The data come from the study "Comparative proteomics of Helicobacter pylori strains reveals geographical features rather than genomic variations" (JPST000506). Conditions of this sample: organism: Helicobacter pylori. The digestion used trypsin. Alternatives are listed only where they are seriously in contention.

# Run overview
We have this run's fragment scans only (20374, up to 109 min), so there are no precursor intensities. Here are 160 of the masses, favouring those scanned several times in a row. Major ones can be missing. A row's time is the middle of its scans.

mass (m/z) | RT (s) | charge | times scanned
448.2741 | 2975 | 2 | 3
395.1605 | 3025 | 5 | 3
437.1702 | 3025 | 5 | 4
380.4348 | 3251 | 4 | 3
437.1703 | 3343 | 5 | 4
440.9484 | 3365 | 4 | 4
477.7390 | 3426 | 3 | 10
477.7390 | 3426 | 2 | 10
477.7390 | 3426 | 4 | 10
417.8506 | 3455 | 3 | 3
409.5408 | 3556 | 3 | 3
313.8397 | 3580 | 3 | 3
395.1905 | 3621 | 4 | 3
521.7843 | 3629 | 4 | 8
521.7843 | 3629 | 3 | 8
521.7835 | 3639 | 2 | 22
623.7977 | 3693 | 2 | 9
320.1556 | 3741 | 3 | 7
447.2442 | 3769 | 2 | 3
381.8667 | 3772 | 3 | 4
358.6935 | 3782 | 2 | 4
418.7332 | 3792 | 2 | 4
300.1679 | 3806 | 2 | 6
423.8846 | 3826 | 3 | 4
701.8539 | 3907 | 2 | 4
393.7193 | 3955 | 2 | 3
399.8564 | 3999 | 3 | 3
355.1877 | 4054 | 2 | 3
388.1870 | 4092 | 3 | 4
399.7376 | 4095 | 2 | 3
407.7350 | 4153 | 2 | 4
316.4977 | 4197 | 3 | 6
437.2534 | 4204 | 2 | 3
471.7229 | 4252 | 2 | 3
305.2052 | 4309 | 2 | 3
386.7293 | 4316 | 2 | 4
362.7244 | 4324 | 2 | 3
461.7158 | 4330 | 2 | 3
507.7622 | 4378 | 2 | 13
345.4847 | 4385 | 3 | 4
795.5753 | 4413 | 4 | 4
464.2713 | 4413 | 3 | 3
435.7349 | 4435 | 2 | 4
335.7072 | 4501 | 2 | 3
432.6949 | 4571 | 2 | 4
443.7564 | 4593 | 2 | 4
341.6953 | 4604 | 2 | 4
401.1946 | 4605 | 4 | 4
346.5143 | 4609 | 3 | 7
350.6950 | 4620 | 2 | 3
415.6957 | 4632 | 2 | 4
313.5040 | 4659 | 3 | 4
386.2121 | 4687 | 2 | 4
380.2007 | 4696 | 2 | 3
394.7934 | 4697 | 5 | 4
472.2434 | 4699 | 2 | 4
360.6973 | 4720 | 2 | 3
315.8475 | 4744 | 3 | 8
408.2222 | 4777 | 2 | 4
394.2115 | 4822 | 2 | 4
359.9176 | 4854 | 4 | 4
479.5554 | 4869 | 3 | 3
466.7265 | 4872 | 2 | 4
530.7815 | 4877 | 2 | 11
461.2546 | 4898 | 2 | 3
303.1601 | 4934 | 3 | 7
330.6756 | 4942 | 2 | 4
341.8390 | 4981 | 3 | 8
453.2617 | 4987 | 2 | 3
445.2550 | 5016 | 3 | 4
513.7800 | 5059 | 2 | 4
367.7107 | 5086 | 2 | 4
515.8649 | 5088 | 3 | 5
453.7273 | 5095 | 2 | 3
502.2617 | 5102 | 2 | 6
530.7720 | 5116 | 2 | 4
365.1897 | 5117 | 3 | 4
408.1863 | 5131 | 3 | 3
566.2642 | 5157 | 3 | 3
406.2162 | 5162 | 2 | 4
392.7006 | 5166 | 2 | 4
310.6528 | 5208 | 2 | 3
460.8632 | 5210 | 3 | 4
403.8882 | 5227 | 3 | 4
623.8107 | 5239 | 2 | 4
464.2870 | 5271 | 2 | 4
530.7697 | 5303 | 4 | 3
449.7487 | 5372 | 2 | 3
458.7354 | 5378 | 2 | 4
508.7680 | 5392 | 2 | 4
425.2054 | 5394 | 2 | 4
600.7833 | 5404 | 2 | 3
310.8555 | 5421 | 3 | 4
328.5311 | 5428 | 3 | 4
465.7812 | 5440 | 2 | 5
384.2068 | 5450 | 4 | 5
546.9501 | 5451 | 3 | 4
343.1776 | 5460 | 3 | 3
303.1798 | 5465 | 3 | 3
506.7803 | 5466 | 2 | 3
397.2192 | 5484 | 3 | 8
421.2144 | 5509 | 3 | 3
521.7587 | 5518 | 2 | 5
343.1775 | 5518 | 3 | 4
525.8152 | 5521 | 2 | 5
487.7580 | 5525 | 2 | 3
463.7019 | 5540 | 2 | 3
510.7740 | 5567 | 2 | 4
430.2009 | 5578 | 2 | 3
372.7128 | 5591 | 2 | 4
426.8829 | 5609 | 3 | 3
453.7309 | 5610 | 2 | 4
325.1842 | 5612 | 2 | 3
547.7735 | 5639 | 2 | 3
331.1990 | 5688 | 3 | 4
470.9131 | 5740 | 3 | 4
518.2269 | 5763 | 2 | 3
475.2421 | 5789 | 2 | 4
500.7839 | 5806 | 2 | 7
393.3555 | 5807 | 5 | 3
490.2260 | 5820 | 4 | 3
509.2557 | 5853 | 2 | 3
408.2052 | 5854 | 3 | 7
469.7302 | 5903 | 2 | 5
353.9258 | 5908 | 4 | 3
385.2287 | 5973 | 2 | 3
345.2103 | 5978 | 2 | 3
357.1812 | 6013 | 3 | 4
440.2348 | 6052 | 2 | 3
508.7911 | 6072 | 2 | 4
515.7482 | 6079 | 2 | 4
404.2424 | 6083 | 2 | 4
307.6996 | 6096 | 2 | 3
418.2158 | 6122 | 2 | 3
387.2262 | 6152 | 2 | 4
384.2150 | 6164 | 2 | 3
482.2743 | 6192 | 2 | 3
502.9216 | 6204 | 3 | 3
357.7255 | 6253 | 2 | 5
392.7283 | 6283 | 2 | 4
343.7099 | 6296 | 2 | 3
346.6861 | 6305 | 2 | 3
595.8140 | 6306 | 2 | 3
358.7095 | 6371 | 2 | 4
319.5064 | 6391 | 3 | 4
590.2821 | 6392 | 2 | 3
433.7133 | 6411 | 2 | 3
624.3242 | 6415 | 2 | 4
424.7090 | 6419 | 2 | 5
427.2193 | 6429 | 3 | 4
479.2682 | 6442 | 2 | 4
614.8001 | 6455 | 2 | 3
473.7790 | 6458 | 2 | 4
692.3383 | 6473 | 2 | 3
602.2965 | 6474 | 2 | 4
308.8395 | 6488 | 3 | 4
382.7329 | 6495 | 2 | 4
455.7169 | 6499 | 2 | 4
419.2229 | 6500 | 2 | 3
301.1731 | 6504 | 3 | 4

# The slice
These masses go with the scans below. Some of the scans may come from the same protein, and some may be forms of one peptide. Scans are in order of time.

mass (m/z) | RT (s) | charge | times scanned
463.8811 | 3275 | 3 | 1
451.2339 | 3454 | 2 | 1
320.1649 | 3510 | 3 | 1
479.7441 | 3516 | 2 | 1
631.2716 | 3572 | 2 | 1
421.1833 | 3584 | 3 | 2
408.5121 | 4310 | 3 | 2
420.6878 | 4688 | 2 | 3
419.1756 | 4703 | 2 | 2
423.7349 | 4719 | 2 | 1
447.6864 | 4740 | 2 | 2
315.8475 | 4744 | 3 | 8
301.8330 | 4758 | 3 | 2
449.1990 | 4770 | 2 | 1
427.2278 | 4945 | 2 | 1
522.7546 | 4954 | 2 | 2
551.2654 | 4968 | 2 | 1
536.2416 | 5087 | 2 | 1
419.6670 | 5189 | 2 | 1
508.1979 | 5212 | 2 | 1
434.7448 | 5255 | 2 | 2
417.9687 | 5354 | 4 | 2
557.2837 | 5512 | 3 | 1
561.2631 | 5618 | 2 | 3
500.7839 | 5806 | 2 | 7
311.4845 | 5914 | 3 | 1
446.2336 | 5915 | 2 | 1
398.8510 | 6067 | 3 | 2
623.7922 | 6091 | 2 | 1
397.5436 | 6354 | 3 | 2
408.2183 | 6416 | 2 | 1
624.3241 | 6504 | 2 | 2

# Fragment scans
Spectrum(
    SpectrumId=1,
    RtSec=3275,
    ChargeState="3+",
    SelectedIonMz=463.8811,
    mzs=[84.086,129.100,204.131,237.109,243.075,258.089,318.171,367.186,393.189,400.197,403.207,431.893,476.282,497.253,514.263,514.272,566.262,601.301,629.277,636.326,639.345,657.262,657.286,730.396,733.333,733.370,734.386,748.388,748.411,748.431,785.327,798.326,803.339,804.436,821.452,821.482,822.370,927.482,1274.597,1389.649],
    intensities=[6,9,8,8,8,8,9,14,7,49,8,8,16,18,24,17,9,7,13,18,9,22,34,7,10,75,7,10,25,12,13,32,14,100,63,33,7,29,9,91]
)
Ions assigned: 476.28 y5, 636.33 y6 +C[+57.0215], 733.37 y7 +P, 367.19 y7^2, 400.20 b3 +RNE, 497.25 b4 +P, 657.29 b5 +C[+57.0215], 1389.65 p
Proposed peptides: {"RNEPC[+57.0215]PC[+57.0215]GSGKK": "fairly high, 90%"}
Source protein: a variant or close relative of Protein translocase subunit SecA (secA, O25475)

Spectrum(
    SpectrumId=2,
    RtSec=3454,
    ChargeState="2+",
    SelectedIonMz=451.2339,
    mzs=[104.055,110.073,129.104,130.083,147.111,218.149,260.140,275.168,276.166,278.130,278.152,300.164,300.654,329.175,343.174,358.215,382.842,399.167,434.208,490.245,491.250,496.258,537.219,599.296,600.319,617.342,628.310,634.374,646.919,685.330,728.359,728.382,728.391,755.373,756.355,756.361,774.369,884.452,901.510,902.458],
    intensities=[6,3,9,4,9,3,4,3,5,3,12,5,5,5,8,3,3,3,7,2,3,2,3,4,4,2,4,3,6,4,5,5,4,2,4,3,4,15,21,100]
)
Ions assigned: 147.11 y1 +K, 218.15 y2 +A, 275.17 y3 +G, 343.17 b3 +ERG, 490.25 b4 +F, 755.37 b7 +HGA, 599.30 y6-NH3, 110.07 H immonium
Proposed peptides: {"ERGFHGAK": "fairly high, 90%"}
Source protein: Urease subunit alpha (ureA, Q9ZMZ4)

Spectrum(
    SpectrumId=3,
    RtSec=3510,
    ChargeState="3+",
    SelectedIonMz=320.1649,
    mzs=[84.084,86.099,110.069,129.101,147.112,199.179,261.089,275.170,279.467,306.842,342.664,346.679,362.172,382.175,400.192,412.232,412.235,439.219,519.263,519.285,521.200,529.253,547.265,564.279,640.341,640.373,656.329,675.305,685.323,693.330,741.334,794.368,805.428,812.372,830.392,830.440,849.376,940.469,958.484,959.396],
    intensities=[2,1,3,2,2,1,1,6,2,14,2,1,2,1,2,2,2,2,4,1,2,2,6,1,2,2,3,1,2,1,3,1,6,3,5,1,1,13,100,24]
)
Ions assigned: 147.11 y1 +K, 275.17 y3 +GA, 412.23 y4 +H, 400.19 b3 +[+57.0215]-ERG, 547.27 b4 +F, 342.66 b5^2 +H, 741.33 b6 +G, 812.37 b7 +A, 129.10 y1-H2O, 529.25 b4-H2O, 362.17 b6-H2O^2, 794.37 b7-H2O, 519.26 a4, 958.48 p, 110.07 H immonium
Proposed peptides: {"[+57.0215]-ERGFHGAK": "very low, 25%", "E[+57.0215]RGFHGAK": "very low, 10%", "anything else": "medium, 65%"}
Same sequence; the site is what is uncertain.
Source protein: Urease subunit alpha (ureA, Q9ZMZ4), if the peptide is right

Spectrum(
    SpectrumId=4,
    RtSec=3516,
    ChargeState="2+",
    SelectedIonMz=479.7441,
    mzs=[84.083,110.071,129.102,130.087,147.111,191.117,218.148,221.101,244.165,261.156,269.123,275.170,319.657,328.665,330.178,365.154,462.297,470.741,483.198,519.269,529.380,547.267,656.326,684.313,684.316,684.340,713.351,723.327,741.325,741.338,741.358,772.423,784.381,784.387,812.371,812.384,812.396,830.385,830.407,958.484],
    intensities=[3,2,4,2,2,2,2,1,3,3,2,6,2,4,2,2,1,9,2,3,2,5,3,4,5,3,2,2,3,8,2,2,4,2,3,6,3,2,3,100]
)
Against scan 2, this peptide measures about 57.02 Da heavier. Recurring here: scan 2's y1, y2 and y3. Moved by the same mass: scan 2's b4 to 547.27, b7 to 812.38.
Ions assigned: 147.11 y1 +K, 218.15 y2 +A, 275.17 y3 +G, 772.42 y7, 547.27 b4, 684.32 b5 +H, 741.34 b6 +G, 812.38 b7 +A, 129.10 y1-H2O, 130.09 y1-NH3, 723.33 b6-H2O, 656.33 a5, 784.38 a7, 470.74 p-H2O^2, 958.48 p, 110.07 H immonium
Proposed peptides: {"[+57.0215]-ERGFHGAK": "low, 50%", "E[+57.0215]RGFHGAK": "very low, 20%", "ERGFH[+57.0215]GAK": "very low, 10%", "anything else": "very low, 20%"}
Same sequence; the site is what is uncertain.
Source protein: Urease subunit alpha (ureA, Q9ZMZ4), if the peptide is right

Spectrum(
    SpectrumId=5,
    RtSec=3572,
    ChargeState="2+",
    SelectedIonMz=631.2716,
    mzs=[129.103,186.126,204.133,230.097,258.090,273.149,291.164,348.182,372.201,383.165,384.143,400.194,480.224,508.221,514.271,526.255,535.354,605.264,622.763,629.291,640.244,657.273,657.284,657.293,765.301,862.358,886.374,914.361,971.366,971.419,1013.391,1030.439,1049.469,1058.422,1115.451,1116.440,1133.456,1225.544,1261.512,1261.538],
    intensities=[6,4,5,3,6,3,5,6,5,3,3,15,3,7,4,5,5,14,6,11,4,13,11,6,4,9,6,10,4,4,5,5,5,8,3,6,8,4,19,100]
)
Relative to scan 1, the neutral mass is about 128.09 Da lighter. The peaks in common include that scan's b3 and b5. Moved by the same mass: that scan's y5 to 348.18 (y4 here), y6 to 508.22 (y5 here), y7 to 605.26 (y6 here).
Ions assigned: 204.13 y2 +GK, 291.16 y3 +S, 348.18 y4 +G, 508.22 y5 +C[+57.0215], 605.26 y6 +P, 765.30 y7 +C[+57.0215], 862.36 y8 +P, 400.19 b3 +RNE, 657.27 b5 +PC[+57.0215], 914.36 b7 +PC[+57.0215], 971.37 b8 +G, 1058.42 b9 +S, 1115.45 b10 +G, 129.10 y1-H2O, 383.17 b3-NH3, 480.22 b4-NH3, 640.24 b5-NH3, 372.20 a3, 622.76 p-NH3^2, 1261.54 p
Proposed peptides: {"RNEPC[+57.0215]PC[+57.0215]GSGK": "high, 99%"}
Source protein: a variant or close relative of Protein translocase subunit SecA (secA, O25475)

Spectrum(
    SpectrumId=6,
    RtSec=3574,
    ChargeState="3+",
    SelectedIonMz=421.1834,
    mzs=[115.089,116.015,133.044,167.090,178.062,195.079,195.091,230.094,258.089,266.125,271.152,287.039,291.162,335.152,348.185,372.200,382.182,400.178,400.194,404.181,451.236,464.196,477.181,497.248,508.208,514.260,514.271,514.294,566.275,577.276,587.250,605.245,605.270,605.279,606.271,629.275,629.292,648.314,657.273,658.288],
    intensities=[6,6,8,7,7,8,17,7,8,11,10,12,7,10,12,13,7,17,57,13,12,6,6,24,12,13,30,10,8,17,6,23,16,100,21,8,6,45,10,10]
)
The same neutral mass as scan 5, in a different charge state and at about the same time. Shared peaks include scan 5's b3, b5, y3, y4 and y6.
Ions assigned: 291.16 y3 +SGK, 348.19 y4 +G, 605.27 y6 +PC[+57.0215], 271.15 b2 +RN, 400.19 b3 +E, 497.25 b4 +P, 657.27 b5 +C[+57.0215], 587.25 y6-H2O, 382.18 b3-H2O, 477.18 b8-H2O^2, 372.20 a3, 133.04 C(cam) immonium
Proposed peptides: {"RNEPC[+57.0215]PC[+57.0215]GSGK": "high, 99%"}
Source protein: a variant or close relative of Protein translocase subunit SecA (secA, O25475)

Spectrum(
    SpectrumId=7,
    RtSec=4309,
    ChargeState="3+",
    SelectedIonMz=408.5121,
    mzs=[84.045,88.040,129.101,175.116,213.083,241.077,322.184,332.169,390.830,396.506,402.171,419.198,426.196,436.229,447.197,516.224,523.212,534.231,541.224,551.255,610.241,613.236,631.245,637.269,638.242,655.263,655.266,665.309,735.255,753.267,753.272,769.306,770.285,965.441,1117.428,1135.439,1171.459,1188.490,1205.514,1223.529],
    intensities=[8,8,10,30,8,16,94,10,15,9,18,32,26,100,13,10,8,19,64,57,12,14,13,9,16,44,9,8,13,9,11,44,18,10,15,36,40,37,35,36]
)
Ions assigned: 175.12 y1 +R, 322.18 y2 +F, 436.23 y3 +N, 551.26 y4 +D, 665.31 y5 +N, 965.44 y8 +KGD, 419.20 y3-NH3, 534.23 y4-NH3, 426.20 b4-H2O, 541.22 b5-H2O, 655.27 b6-H2O, 770.29 b7-H2O, 1223.53 p, 84.05 E-H2O immonium, 88.04 D immonium
Proposed peptides: {"EEKGDNDNFR": "high, 99%"}
Source protein: Urease subunit beta (ureB, P69996)

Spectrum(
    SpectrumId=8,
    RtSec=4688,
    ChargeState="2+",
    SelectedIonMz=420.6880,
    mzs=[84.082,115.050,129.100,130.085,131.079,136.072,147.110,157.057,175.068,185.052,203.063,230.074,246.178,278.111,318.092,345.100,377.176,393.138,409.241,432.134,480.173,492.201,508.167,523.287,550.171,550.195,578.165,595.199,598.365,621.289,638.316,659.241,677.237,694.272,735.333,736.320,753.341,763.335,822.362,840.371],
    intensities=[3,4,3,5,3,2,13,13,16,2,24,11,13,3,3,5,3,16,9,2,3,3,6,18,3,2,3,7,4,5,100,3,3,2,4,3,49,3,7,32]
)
Ions assigned: 246.18 y2 +VK, 409.24 y3 +Y, 523.29 y4 +N, 638.32 y5 +D, 753.34 y6 +D, 377.18 y6^2, 203.06 b2 +SD, 318.09 b3 +D, 432.13 b4 +N, 595.20 b5 +Y, 694.27 b6 +V, 130.09 y1-NH3, 621.29 y5-NH3, 735.33 y6-H2O, 736.32 y6-NH3, 578.17 b5-NH3, 677.24 b6-NH3, 175.07 a2, 840.37 p, 393.14 internal DNY, 508.17 internal DDNY, 84.08 K-NH3 immonium
Proposed peptides: {"SDDNYVK": "high, 99%"}
Source protein: Urease subunit alpha (ureA, Q9ZMZ4)

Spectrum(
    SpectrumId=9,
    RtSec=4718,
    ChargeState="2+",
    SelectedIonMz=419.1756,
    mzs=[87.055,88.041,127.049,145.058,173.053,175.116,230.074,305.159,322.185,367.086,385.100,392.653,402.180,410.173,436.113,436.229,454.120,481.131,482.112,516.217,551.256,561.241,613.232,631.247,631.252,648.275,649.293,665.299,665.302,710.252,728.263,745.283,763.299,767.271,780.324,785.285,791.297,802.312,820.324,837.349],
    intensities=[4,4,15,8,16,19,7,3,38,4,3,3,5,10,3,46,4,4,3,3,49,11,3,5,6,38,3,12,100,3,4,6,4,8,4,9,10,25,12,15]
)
Relative to scan 7, the neutral mass is about 386.18 Da lighter. The peaks in common include that scan's y1, y2, y3, y4 and y5.
Ions assigned: 175.12 y1 +R, 322.19 y2 +F, 436.23 y3 +N, 551.26 y4 +D, 665.30 y5 +N, 780.32 y6 +D, 173.05 b2 +GD, 305.16 y2-NH3, 648.28 y5-NH3, 763.30 y6-NH3, 385.10 b4-NH3, 145.06 a2, 410.17 p-H2O^2, 837.35 p, 230.07 internal DN, 87.06 N immonium
Proposed peptides: {"GDNDNFR": "high, 99%"}
Source protein: Urease subunit beta (ureB, P69996)

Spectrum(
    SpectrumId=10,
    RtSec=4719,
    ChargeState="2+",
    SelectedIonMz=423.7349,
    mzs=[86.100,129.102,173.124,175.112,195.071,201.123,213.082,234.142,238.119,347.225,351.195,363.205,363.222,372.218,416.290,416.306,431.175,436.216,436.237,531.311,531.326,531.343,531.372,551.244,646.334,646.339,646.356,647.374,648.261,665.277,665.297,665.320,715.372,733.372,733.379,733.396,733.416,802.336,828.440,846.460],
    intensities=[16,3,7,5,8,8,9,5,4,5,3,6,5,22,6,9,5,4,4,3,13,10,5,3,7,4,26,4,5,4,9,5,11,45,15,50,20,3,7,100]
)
Ions assigned: 416.29 y3 +IKR, 531.33 y4 +D, 646.36 y5 +D, 733.38 y6 +S, 201.12 b2 +IS, 431.18 b4 +DD, 715.37 y6-H2O, 846.46 p
Proposed peptides: {"ISDDIKR": "fairly high, 95%"}
Source protein: CagC protein (cagC, E0WJD6)

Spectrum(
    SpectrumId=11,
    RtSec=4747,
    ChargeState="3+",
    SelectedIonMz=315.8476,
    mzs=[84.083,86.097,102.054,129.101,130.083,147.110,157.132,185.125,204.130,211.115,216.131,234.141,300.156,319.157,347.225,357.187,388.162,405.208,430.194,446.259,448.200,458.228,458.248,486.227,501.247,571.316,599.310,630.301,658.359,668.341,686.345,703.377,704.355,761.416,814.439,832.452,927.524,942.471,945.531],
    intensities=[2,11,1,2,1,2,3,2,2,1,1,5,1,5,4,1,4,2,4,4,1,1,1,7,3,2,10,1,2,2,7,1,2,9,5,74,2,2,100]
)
Ions assigned: 147.11 y1 +K, 234.14 y2 +S, 347.23 y3 +L, 761.42 y6 +REE, 832.45 y7 +A, 185.13 b2 +LA, 599.31 b5 +REE, 300.16 b5^2, 129.10 y1-H2O, 130.08 y1-NH3, 216.13 y2-H2O, 458.25 y4-H2O, 814.44 y7-H2O, 157.13 a2, 486.23 internal AREE, 86.10 L/I immonium, 102.05 E immonium
Proposed peptides: {"LAREELSK": "high, 99%"}
Source protein: Preprotein translocase subunit SecE (secE, A0A024C2R9)

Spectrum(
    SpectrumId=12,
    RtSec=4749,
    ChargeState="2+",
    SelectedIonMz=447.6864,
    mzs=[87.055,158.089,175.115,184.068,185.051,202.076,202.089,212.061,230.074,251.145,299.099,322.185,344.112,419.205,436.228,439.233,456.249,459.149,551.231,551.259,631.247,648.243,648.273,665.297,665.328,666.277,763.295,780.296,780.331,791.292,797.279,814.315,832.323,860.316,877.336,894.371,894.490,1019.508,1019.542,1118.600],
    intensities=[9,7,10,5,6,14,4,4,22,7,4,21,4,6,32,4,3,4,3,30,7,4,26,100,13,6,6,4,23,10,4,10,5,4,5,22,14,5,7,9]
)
Compared with scan 9, the neutral mass is about 57.02 Da heavier. The peaks in common include scan 9's y2, y3, y4, y5 and y6. Moved by the same mass: scan 9's b2 to 230.07.
Ions assigned: 322.19 y2 +FR, 436.23 y3 +N, 551.26 y4 +D, 665.30 y5 +N, 780.33 y6 +D, 230.07 b2 +[+57.0215]-GD, 459.15 b4 +ND, 419.21 y3-NH3, 648.27 y5-NH3, 763.30 y6-NH3, 87.06 a1, 894.37 p
Proposed peptides: {"[+57.0215]-GDNDNFR": "fairly high, 85%", "anything else": "very low, 15%"}
Source protein: Urease subunit beta (ureB, P69996)

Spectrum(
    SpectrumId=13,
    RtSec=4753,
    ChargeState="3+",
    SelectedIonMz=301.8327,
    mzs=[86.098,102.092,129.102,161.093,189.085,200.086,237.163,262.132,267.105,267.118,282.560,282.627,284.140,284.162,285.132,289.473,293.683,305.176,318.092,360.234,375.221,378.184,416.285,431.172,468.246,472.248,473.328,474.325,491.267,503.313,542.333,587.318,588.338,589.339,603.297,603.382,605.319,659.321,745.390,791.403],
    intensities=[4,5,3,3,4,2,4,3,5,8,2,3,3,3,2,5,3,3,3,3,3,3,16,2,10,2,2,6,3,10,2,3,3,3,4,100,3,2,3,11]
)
Ions assigned: none
Proposed peptides: not identified

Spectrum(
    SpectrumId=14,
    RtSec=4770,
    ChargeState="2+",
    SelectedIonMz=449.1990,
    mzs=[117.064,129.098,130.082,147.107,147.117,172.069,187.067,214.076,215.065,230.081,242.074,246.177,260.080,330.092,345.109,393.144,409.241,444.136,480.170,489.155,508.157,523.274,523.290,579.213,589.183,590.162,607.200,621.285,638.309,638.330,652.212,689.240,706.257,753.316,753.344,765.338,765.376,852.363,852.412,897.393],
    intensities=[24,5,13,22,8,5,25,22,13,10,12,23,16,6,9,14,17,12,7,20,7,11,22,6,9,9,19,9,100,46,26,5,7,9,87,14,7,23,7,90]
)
Against scan 8, the neutral mass is about 57.02 Da heavier. The peaks in common include that scan's y2, y3, y4, y5 and y6. Moved by the same mass: that scan's b4 to 489.16, b5 to 652.21.
Ions assigned: 246.18 y2 +VK, 409.24 y3 +Y, 523.29 y4 +N, 638.31 y5 +D, 753.34 y6 +D, 489.16 b4, 652.21 b5 +Y, 621.29 y5-NH3, 242.07 b2-H2O, 117.06 a1, 897.39 p
Proposed peptides: {"[+57.0215]-SDDNYVK": "fairly high, 85%", "anything else": "very low, 15%"}
Source protein: Urease subunit alpha (ureA, Q9ZMZ4)

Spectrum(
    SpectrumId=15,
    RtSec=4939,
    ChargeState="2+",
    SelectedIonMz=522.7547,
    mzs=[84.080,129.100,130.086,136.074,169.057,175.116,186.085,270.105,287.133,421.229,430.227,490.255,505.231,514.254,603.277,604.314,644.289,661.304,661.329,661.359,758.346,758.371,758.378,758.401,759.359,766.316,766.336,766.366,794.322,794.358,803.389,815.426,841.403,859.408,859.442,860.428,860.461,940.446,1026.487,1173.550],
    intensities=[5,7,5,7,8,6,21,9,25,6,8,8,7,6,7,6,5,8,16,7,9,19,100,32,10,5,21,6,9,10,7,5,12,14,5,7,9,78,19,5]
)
Ions assigned: 175.12 y1 +R, 490.26 y4 +SID, 604.31 y5 +N, 661.33 y6 +G, 758.38 y7 +P, 859.44 y8 +T, 186.09 b2 +GQ, 287.13 b3 +T, 644.29 y6-NH3, 841.40 y8-H2O, 270.11 b3-NH3, 514.25 p-NH3^2
Proposed peptides: {"GQTPGNSIDR": "high, 99%"}
Source protein: HNH endonuclease (ECC12_05185, A0A438PSP5)

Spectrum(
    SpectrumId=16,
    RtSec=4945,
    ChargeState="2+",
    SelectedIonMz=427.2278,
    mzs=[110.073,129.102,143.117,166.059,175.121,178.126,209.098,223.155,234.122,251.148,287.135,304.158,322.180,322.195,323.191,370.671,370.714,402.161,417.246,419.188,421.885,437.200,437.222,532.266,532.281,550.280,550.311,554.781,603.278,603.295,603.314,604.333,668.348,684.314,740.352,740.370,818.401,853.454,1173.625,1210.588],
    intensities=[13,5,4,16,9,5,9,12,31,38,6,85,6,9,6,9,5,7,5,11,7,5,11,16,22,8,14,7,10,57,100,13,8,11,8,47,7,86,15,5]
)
Ions assigned: 175.12 y1 +R, 304.16 y2 +E, 419.19 y3 +D, 532.27 y4 +I, 603.31 y5 +A, 740.37 y6 +H, 251.15 b2 +IH, 287.14 y2-NH3, 402.16 y3-NH3, 532.28 b5-H2O, 223.16 a2, 853.45 p, 110.07 H immonium
Proposed peptides: {"IHAIDER": "high, 99%"}
Source protein: Succinyl-diaminopimelate desuccinylase (dapE, A0AAE7PE17)

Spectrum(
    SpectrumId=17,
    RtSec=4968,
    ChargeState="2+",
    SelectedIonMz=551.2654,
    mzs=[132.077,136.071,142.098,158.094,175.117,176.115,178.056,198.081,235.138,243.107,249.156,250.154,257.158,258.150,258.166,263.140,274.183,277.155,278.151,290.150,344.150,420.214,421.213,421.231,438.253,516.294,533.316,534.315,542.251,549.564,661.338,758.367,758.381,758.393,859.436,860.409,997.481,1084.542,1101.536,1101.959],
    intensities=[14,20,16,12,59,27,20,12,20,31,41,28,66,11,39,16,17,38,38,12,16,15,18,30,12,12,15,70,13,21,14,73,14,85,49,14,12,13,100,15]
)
Compared with scan 15, the neutral mass is about 57.02 Da heavier. Shared peaks include scan 15's y1, y6, y7 and y8. Shifted by that mass: scan 15's b2 to 243.11, b3 to 344.15.
Ions assigned: 175.12 y1 +R, 290.15 y2 +D, 661.34 y6, 758.38 y7 +P, 859.44 y8 +T, 243.11 b2 +[+57.0215]-GQ, 344.15 b3 +T, 158.09 y1-NH3, 421.21 y8-H2O^2, 1101.54 p
Proposed peptides: {"[+57.0215]-GQTPGNSIDR": "medium, 70%", "anything else": "very low, 30%"}
Source protein: HNH endonuclease (ECC12_05185, A0A438PSP5), if the peptide is right

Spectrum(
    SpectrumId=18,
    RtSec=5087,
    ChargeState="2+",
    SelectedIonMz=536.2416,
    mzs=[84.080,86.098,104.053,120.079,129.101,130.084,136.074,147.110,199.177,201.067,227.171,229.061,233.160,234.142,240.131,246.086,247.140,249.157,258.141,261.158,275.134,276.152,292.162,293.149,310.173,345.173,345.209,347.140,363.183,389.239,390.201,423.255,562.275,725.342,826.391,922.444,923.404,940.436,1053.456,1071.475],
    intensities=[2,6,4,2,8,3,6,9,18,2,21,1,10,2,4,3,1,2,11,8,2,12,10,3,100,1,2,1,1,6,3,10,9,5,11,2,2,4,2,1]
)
Ions assigned: 147.11 y1 +K, 234.14 y2 +S, 363.18 y3 +E, 562.28 y5 +AQ, 725.34 y6 +Y, 826.39 y7 +T, 940.44 y8 +N, 246.09 b2 +MN, 347.14 b3 +T, 129.10 y1-H2O, 130.08 y1-NH3, 345.17 y3-H2O, 922.44 y8-H2O, 923.40 y8-NH3, 229.06 b2-NH3, 84.08 K-NH3 immonium, 104.05 M immonium, 136.07 Y immonium
Proposed peptides: {"MNTYAQESK": "high, 99%"}
Source protein: Urease accessory protein UreH (ureH, Q09067)

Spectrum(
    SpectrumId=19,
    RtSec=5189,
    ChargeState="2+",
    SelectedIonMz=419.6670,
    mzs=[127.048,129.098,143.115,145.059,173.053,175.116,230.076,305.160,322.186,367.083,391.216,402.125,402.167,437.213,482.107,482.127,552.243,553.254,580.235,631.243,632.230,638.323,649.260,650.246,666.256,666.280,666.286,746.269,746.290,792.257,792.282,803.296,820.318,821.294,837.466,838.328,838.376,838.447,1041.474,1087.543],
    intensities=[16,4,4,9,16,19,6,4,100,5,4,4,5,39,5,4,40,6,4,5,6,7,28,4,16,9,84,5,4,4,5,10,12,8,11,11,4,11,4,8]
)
Relative to scan 9, the neutral mass is about 0.98 Da heavier. The peaks in common include scan 9's b2, y1 and y2. Moved by the same mass: scan 9's y3 to 437.21, y4 to 552.24, y5 to 666.29.
Ions assigned: 175.12 y1 +R, 322.19 y2 +F, 437.21 y3 +N[+0.9840], 552.24 y4 +D, 666.29 y5 +N, 173.05 b2 +GD, 402.13 b4 +ND, 305.16 y2-NH3, 649.26 y5-NH3, 145.06 a2, 838.33 p, 230.08 internal DN
Proposed peptides: {"GDNDN[+0.9840]FR": "high, 99%"}
Source protein: Urease subunit beta (ureB, P69996)

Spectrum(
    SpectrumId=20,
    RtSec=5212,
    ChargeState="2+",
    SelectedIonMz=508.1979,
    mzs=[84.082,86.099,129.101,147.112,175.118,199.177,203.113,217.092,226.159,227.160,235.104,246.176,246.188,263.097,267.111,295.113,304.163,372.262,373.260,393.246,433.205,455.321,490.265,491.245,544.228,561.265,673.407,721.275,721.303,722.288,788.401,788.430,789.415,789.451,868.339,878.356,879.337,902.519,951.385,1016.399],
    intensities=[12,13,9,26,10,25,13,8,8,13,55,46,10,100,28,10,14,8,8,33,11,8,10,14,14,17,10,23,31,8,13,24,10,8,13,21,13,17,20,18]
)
Ions assigned: 175.12 y1 +R, 304.16 y2 +E, 433.21 y3 +E, 561.27 y4 +Q, 721.30 y5 +C[+57.0215], 295.11 b2 +M[+15.9949]F, 544.23 y4-NH3
Proposed peptides: {"M[+15.9949]FC[+57.0215]QEER": "fairly high, 90%"}
Source protein: 3,4-dihydroxy-2-butanone 4-phosphate synthase (ribB, Q9L3S1)

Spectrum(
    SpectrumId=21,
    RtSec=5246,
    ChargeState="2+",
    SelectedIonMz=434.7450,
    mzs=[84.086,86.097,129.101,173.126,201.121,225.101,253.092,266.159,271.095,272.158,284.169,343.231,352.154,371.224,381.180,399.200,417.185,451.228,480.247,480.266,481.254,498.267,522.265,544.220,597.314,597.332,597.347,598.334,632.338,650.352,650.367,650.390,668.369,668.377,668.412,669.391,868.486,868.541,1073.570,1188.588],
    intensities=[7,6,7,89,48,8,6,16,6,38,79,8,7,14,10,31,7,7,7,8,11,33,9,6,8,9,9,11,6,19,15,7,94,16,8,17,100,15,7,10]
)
Ions assigned: 284.17 y2 +HK, 399.20 y3 +N[+0.9840], 498.27 y4 +V, 597.33 y5 +V, 668.37 y6 +A, 201.12 b2 +SL, 272.16 b3 +A, 371.22 b4 +V, 129.10 y1-H2O, 266.16 y2-H2O, 173.13 a2, 343.23 a4, 868.49 p, 253.09 internal N[+0.9840]H, 451.23 internal VVN[+0.9840]H, 86.10 L/I immonium
Proposed peptides: {"SLAVVN[+0.9840]HK": "high, 99%"}
Source protein: Fumarate hydratase class II (fumC, Q9ZJQ9)

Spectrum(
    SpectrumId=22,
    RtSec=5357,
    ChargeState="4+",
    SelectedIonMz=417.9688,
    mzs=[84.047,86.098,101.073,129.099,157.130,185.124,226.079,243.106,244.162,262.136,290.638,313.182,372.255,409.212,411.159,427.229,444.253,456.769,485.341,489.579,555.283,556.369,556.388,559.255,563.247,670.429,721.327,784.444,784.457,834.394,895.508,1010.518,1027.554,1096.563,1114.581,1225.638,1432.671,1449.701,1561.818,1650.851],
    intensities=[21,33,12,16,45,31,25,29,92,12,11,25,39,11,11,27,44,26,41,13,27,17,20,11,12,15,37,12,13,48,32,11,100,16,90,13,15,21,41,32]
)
Ions assigned: 244.16 y2 +PK, 372.26 y3 +K, 485.34 y4 +I, 556.39 y5 +A, 670.43 y6 +N, 784.46 y7 +N, 456.77 y8^2 +Q, 1027.55 y9 +D, 1114.58 y10 +S, 185.12 b2 +AL, 313.18 b3 +Q, 427.23 b4 +N, 555.28 b5 +Q, 895.51 y8-NH3, 1010.52 y9-NH3, 1096.56 y10-H2O, 1225.64 y11-NH3, 409.21 b4-H2O, 157.13 a2, 243.11 internal QN, 86.10 L/I immonium
Proposed peptides: {"ALQNQSDQNNAIKPK": "high, 99%"}
Source protein: SurA protein (B0X64_04930, A0A4Y4XKU2)

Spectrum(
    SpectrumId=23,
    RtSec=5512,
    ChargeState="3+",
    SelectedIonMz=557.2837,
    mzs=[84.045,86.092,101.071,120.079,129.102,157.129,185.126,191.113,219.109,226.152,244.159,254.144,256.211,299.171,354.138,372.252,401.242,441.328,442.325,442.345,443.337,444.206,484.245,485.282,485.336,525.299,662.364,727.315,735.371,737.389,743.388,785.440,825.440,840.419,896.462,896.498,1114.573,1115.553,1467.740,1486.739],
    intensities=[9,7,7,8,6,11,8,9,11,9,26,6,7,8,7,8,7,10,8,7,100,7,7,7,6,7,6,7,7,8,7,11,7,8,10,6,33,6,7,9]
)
Ions assigned: 485.34 y4, 785.44 y7 +N[+0.9840]NA, 1115.55 y10 +SDQ, 185.13 b2 +AL, 129.10 y1-H2O, 896.50 y8-NH3, 1467.74 y13-H2O, 84.05 Q-NH3 immonium, 101.07 Q immonium
Proposed peptides: {"ALQNQSDQN[+0.9840]NAIKPK": "very low, 20%", "ALQNQSDQNN[+0.9840]AIKPK": "very low, 20%", "ALQN[+0.9840]QSDQNNAIKPK": "very low, 10%", "anything else": "low, 50%"}
Same sequence; the site is what is uncertain.
Source protein: SurA protein (B0X64_04930, A0A4Y4XKU2), if the peptide is right

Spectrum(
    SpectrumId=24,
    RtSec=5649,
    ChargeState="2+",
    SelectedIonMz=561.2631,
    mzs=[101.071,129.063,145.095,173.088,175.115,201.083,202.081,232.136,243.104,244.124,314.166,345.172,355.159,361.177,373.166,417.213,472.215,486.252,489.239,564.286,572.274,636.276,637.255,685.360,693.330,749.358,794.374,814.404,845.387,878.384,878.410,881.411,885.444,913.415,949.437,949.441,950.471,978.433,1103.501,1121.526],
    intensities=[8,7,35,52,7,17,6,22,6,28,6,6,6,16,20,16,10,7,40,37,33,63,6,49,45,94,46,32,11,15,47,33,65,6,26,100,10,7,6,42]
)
Ions assigned: 232.14 y2 +GR, 361.18 y3 +E, 489.24 y4 +Q, 636.28 y5 +M[+15.9949], 749.36 y6 +L, 878.41 y7 +E, 949.44 y8 +A, 373.17 b4, 486.25 b5 +L, 472.22 y4-NH3, 572.27 y5-CH4SO, 685.36 y6-CH4SO, 814.40 y7-CH4SO, 885.44 y8-CH4SO, 355.16 b4-H2O, 145.10 a2, 1121.53 p, 101.07 Q immonium
Proposed peptides: {"TAAELM[+15.9949]QEGR": "high, 99%"}
Source protein: Urease subunit alpha (ureA, Q9ZMZ4)
Probable second peptide in the scan: GANSTEFNQR [z=2] - 564.29 y4, 693.33 y5, 794.37 y6, 881.41 y7

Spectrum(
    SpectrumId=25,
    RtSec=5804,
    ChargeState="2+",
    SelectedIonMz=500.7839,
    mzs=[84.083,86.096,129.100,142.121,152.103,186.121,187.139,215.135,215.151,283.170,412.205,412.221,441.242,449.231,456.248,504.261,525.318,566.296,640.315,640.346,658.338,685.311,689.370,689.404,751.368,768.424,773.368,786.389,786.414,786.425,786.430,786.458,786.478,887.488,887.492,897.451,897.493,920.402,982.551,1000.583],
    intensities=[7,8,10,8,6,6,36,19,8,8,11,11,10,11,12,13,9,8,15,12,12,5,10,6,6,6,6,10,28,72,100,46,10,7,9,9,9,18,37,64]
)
Ions assigned: 504.26 y4, 689.37 y5 +K[+57.0215], 786.43 y6 +P, 887.49 y7 +T, 215.14 b2 +LT, 129.10 y1-H2O, 768.42 y6-H2O, 187.14 a2, 86.10 L/I immonium
Proposed peptides: {"LTPK[+57.0215]ELDK": "fairly high, 85%", "anything else": "very low, 15%"}
Source protein: Urease subunit alpha (ureA, Q9ZMZ4)

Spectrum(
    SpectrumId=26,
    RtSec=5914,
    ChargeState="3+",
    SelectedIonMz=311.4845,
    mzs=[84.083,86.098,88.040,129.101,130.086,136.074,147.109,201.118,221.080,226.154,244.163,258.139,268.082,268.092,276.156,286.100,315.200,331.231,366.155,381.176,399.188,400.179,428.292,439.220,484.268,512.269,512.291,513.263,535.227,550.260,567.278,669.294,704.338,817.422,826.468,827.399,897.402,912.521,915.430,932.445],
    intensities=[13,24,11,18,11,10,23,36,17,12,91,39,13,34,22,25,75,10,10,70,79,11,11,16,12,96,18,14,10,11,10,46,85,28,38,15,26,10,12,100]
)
Ions assigned: 276.16 y2 +EK, 439.22 y3 +Y, 567.28 y4 +Q, 704.34 y5 +H, 817.42 y6 +L, 129.10 y1-H2O, 130.09 y1-NH3, 88.04 a1, 932.45 p, 86.10 L/I immonium, 136.07 Y immonium
Proposed peptides: {"DLHQYEK": "high, 99%"}
Source protein: a variant or close relative of Oxygen-independent coproporphyrinogen III oxidase (hemN, O25376)

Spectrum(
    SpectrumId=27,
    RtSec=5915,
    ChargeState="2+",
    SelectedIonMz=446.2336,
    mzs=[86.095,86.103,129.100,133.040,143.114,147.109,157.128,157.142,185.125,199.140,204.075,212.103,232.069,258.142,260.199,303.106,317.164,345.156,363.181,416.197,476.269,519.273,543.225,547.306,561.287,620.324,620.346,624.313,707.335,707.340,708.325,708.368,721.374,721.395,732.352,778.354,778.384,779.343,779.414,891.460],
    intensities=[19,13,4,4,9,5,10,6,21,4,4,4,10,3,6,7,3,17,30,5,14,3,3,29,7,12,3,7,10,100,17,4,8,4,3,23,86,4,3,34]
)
Ions assigned: 363.18 y3 +SEK, 476.27 y4 +I, 547.31 y5 +A, 707.34 y6 +C[+57.0215], 778.38 y7 +A, 185.13 b2 +IA, 345.16 b3 +C[+57.0215], 416.20 b4 +A, 129.10 y1-H2O, 258.14 y2-H2O, 317.16 a3, 891.46 p, 86.10 L/I immonium
Proposed peptides: {"IAC[+57.0215]AISEK": "high, 99%"}
Source protein: Glycosyltransferase (HG562_00490, A0AAE7TRV9)

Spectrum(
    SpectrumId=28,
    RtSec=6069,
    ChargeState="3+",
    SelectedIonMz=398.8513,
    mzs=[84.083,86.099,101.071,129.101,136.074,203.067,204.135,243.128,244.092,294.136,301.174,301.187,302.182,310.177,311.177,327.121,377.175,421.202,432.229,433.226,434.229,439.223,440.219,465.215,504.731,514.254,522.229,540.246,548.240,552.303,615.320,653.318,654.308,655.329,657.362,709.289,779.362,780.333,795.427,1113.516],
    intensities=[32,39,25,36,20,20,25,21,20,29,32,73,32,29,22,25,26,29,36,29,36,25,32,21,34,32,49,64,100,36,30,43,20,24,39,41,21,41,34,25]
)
Ions assigned: 709.29 y5, 780.33 y6 +A, 504.73 y8^2 +DL, 548.24 y9^2 +S, 129.10 y1-H2O, 86.10 L/I immonium, 136.07 Y immonium
Proposed peptides: {"VSDLAYM[+15.9949]HDK": "fairly high, 90%"}
Source protein: Lipoprotein (F7218_01930, A0A7K1NZ19)

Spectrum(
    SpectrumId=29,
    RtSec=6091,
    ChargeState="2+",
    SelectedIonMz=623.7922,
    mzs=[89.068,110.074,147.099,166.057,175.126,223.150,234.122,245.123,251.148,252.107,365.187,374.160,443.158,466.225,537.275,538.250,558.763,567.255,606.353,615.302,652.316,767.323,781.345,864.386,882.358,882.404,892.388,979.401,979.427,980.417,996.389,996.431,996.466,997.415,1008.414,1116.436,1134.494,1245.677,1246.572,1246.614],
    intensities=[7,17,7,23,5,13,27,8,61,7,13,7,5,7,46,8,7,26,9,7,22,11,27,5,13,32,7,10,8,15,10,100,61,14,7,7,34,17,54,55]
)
Ions assigned: 537.28 y5, 652.32 y6 +D, 781.35 y7 +E, 882.40 y8 +T, 996.43 y9 +N, 567.26 y10^2 +H, 251.15 b2 +IH, 365.19 b3 +N, 767.32 b7, 245.12 y2-NH3, 864.39 y8-H2O, 979.40 y9-NH3, 223.15 a2, 1246.57 p, 252.11 internal HN
Proposed peptides: {"IHNTEDGFASR": "high, 99%"}
Source protein: Urease accessory protein UreH (ureH, Q09067)

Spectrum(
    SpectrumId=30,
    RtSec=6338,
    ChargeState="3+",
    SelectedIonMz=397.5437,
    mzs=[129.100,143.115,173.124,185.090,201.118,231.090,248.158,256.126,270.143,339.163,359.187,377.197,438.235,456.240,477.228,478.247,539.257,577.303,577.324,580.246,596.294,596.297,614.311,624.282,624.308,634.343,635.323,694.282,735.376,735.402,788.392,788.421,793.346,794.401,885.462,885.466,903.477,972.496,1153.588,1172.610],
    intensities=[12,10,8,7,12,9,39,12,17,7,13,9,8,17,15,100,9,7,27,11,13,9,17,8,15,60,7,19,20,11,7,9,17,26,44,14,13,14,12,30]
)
Ions assigned: 248.16 y2 +TK, 377.20 y3 +E, 478.25 y4 +T, 577.32 y5 +V, 634.34 y6 +G, 735.38 y7 +T, 903.48 y9 +PA, 201.12 b2 +VT, 456.24 b5 +SPA, 614.31 b7 +TG, 129.10 y1-H2O, 359.19 y3-H2O, 788.42 y8-H2O, 885.47 y9-H2O, 972.50 y10-H2O, 270.14 b3-H2O, 438.24 b5-H2O, 596.30 b7-H2O, 173.12 a2, 185.09 internal SP, 256.13 internal SPA
Proposed peptides: {"VTSPATGVTETK": "high, 99%"}
Source protein: a variant or close relative of CagC protein (cagC, E0WJD6)

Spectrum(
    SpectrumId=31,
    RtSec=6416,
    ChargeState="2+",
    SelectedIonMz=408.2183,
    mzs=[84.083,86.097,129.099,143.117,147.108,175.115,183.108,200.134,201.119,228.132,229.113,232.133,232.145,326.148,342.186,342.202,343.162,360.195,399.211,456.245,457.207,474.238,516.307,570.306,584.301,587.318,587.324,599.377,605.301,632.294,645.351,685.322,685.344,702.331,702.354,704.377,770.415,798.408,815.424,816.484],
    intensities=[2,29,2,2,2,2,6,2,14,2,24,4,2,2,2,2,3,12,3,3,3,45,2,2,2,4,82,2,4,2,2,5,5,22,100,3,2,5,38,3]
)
Ions assigned: 232.15 y2 +GR, 360.20 y3 +Q, 474.24 y4 +N, 587.32 y5 +I, 702.35 y6 +D, 342.20 b3 +IDI, 456.25 b4 +N, 584.30 b5 +Q, 342.19 y3-H2O, 457.21 y4-NH3, 229.11 y4-NH3^2, 570.31 y5-NH3, 685.32 y6-NH3, 343.16 y6-NH3^2, 399.21 p-H2O^2, 228.13 internal IN, 86.10 L/I immonium
Proposed peptides: {"IDINQGR": "high, 99%"}
Source protein: Periplasmic protein (HGK51_03995, A0ABD7CCL4)

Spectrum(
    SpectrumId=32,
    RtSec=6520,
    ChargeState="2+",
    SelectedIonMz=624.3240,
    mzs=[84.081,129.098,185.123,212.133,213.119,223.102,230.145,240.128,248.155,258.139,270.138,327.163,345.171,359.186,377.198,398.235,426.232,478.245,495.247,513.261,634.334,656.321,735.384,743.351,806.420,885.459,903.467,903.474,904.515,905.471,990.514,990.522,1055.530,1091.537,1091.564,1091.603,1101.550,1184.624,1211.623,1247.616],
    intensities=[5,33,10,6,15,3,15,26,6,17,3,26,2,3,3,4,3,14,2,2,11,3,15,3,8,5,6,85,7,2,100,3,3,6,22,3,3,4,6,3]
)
Ions assigned: 248.16 y2 +TK, 634.33 y6, 735.38 y7 +T, 806.42 y8 +A, 903.47 y9 +P, 990.51 y10 +S, 258.14 b3 +AVS, 345.17 b4 +S, 513.26 b6 +PA, 885.46 b10, 1101.55 b12 +DT, 359.19 y7-H2O^2, 240.13 b3-H2O, 327.16 b4-H2O, 495.25 b6-H2O, 230.15 a3, 84.08 K-NH3 immonium
Proposed peptides: {"AVSSPATGITDTK": "high, 98%"}
Source protein: CagC protein (cagC, E0WJD6)

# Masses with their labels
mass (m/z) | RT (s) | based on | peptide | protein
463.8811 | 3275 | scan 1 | RNEPC[+57.0215]PC[+57.0215]GSGKK | a variant or close relative of secA
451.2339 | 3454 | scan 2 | ERGFHGAK | ureA
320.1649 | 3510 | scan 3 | [+57.0215]-ERGFHGAK (only a guess) | ureA, if the peptide is right
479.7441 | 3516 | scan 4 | [+57.0215]-ERGFHGAK (uncertain) | ureA, if the peptide is right
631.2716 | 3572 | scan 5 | RNEPC[+57.0215]PC[+57.0215]GSGK | a variant or close relative of secA
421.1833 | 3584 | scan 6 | RNEPC[+57.0215]PC[+57.0215]GSGK | a variant or close relative of secA
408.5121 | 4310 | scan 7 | EEKGDNDNFR | ureB
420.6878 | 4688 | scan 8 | SDDNYVK | ureA
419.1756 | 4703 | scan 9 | GDNDNFR | ureB
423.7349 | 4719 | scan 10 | ISDDIKR | cagC
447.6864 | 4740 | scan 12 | [+57.0215]-GDNDNFR | ureB
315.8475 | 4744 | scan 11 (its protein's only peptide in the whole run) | LAREELSK | secE (rests on one peptide)
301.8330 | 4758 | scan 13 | unlabelled | -
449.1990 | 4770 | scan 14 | [+57.0215]-SDDNYVK | ureA
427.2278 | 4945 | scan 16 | IHAIDER | dapE
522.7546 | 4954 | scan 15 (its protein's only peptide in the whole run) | GQTPGNSIDR | HNH endonuclease (A0A438PSP5) (rests on one peptide)
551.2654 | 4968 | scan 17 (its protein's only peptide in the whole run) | [+57.0215]-GQTPGNSIDR (uncertain) | HNH endonuclease (A0A438PSP5), if the peptide is right (rests on one peptide)
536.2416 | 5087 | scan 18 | MNTYAQESK | ureH
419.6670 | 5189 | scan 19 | GDNDN[+0.9840]FR | ureB
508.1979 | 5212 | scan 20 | M[+15.9949]FC[+57.0215]QEER | ribB
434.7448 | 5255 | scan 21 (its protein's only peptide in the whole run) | SLAVVN[+0.9840]HK | fumC (rests on one peptide)
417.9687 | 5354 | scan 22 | ALQNQSDQNNAIKPK | SurA protein (A0A4Y4XKU2)
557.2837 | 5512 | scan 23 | ALQNQSDQN[+0.9840]NAIKPK (only a guess) | SurA protein (A0A4Y4XKU2), if the peptide is right
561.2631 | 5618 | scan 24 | TAAELM[+15.9949]QEGR | ureA
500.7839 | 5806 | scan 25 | LTPK[+57.0215]ELDK | ureA
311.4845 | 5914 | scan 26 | DLHQYEK | a variant or close relative of hemN
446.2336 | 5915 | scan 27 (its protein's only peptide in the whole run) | IAC[+57.0215]AISEK | Glycosyltransferase (A0AAE7TRV9) (rests on one peptide)
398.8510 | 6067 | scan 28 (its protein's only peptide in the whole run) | VSDLAYM[+15.9949]HDK | Lipoprotein (A0A7K1NZ19) (rests on one peptide)
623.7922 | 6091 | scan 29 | IHNTEDGFASR | ureH
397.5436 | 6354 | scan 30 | VTSPATGVTETK | a variant or close relative of cagC
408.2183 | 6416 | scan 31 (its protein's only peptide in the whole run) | IDINQGR | Periplasmic protein (A0ABD7CCL4) (rests on one peptide)
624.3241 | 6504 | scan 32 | AVSSPATGITDTK | cagC

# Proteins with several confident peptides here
- Scans 1, 5 and 6: 2 peptides of Protein translocase subunit SecA (secA, O25475) or of its close relatives.
- Scans 2, 8, 14, 24 and 25: 4 peptides of Urease subunit alpha (ureA, Q9ZMZ4). These scans cover residues 3-10, 53-62 and 220-234 of its 238 residues. Scans 3 and 4 may belong here too.
- Scans 7, 9, 12 and 19: 2 peptides of Urease subunit beta (ureB, P69996). These scans cover residues 392-401 of its 569 residues.
- Scans 10, 30 and 32: 3 peptides of CagC protein (cagC, E0WJD6) or of its close relatives.
- Scans 18 and 29: 2 peptides of Urease accessory protein UreH (ureH, Q09067). These scans cover residues 1-9 and 85-95 of its 265 residues.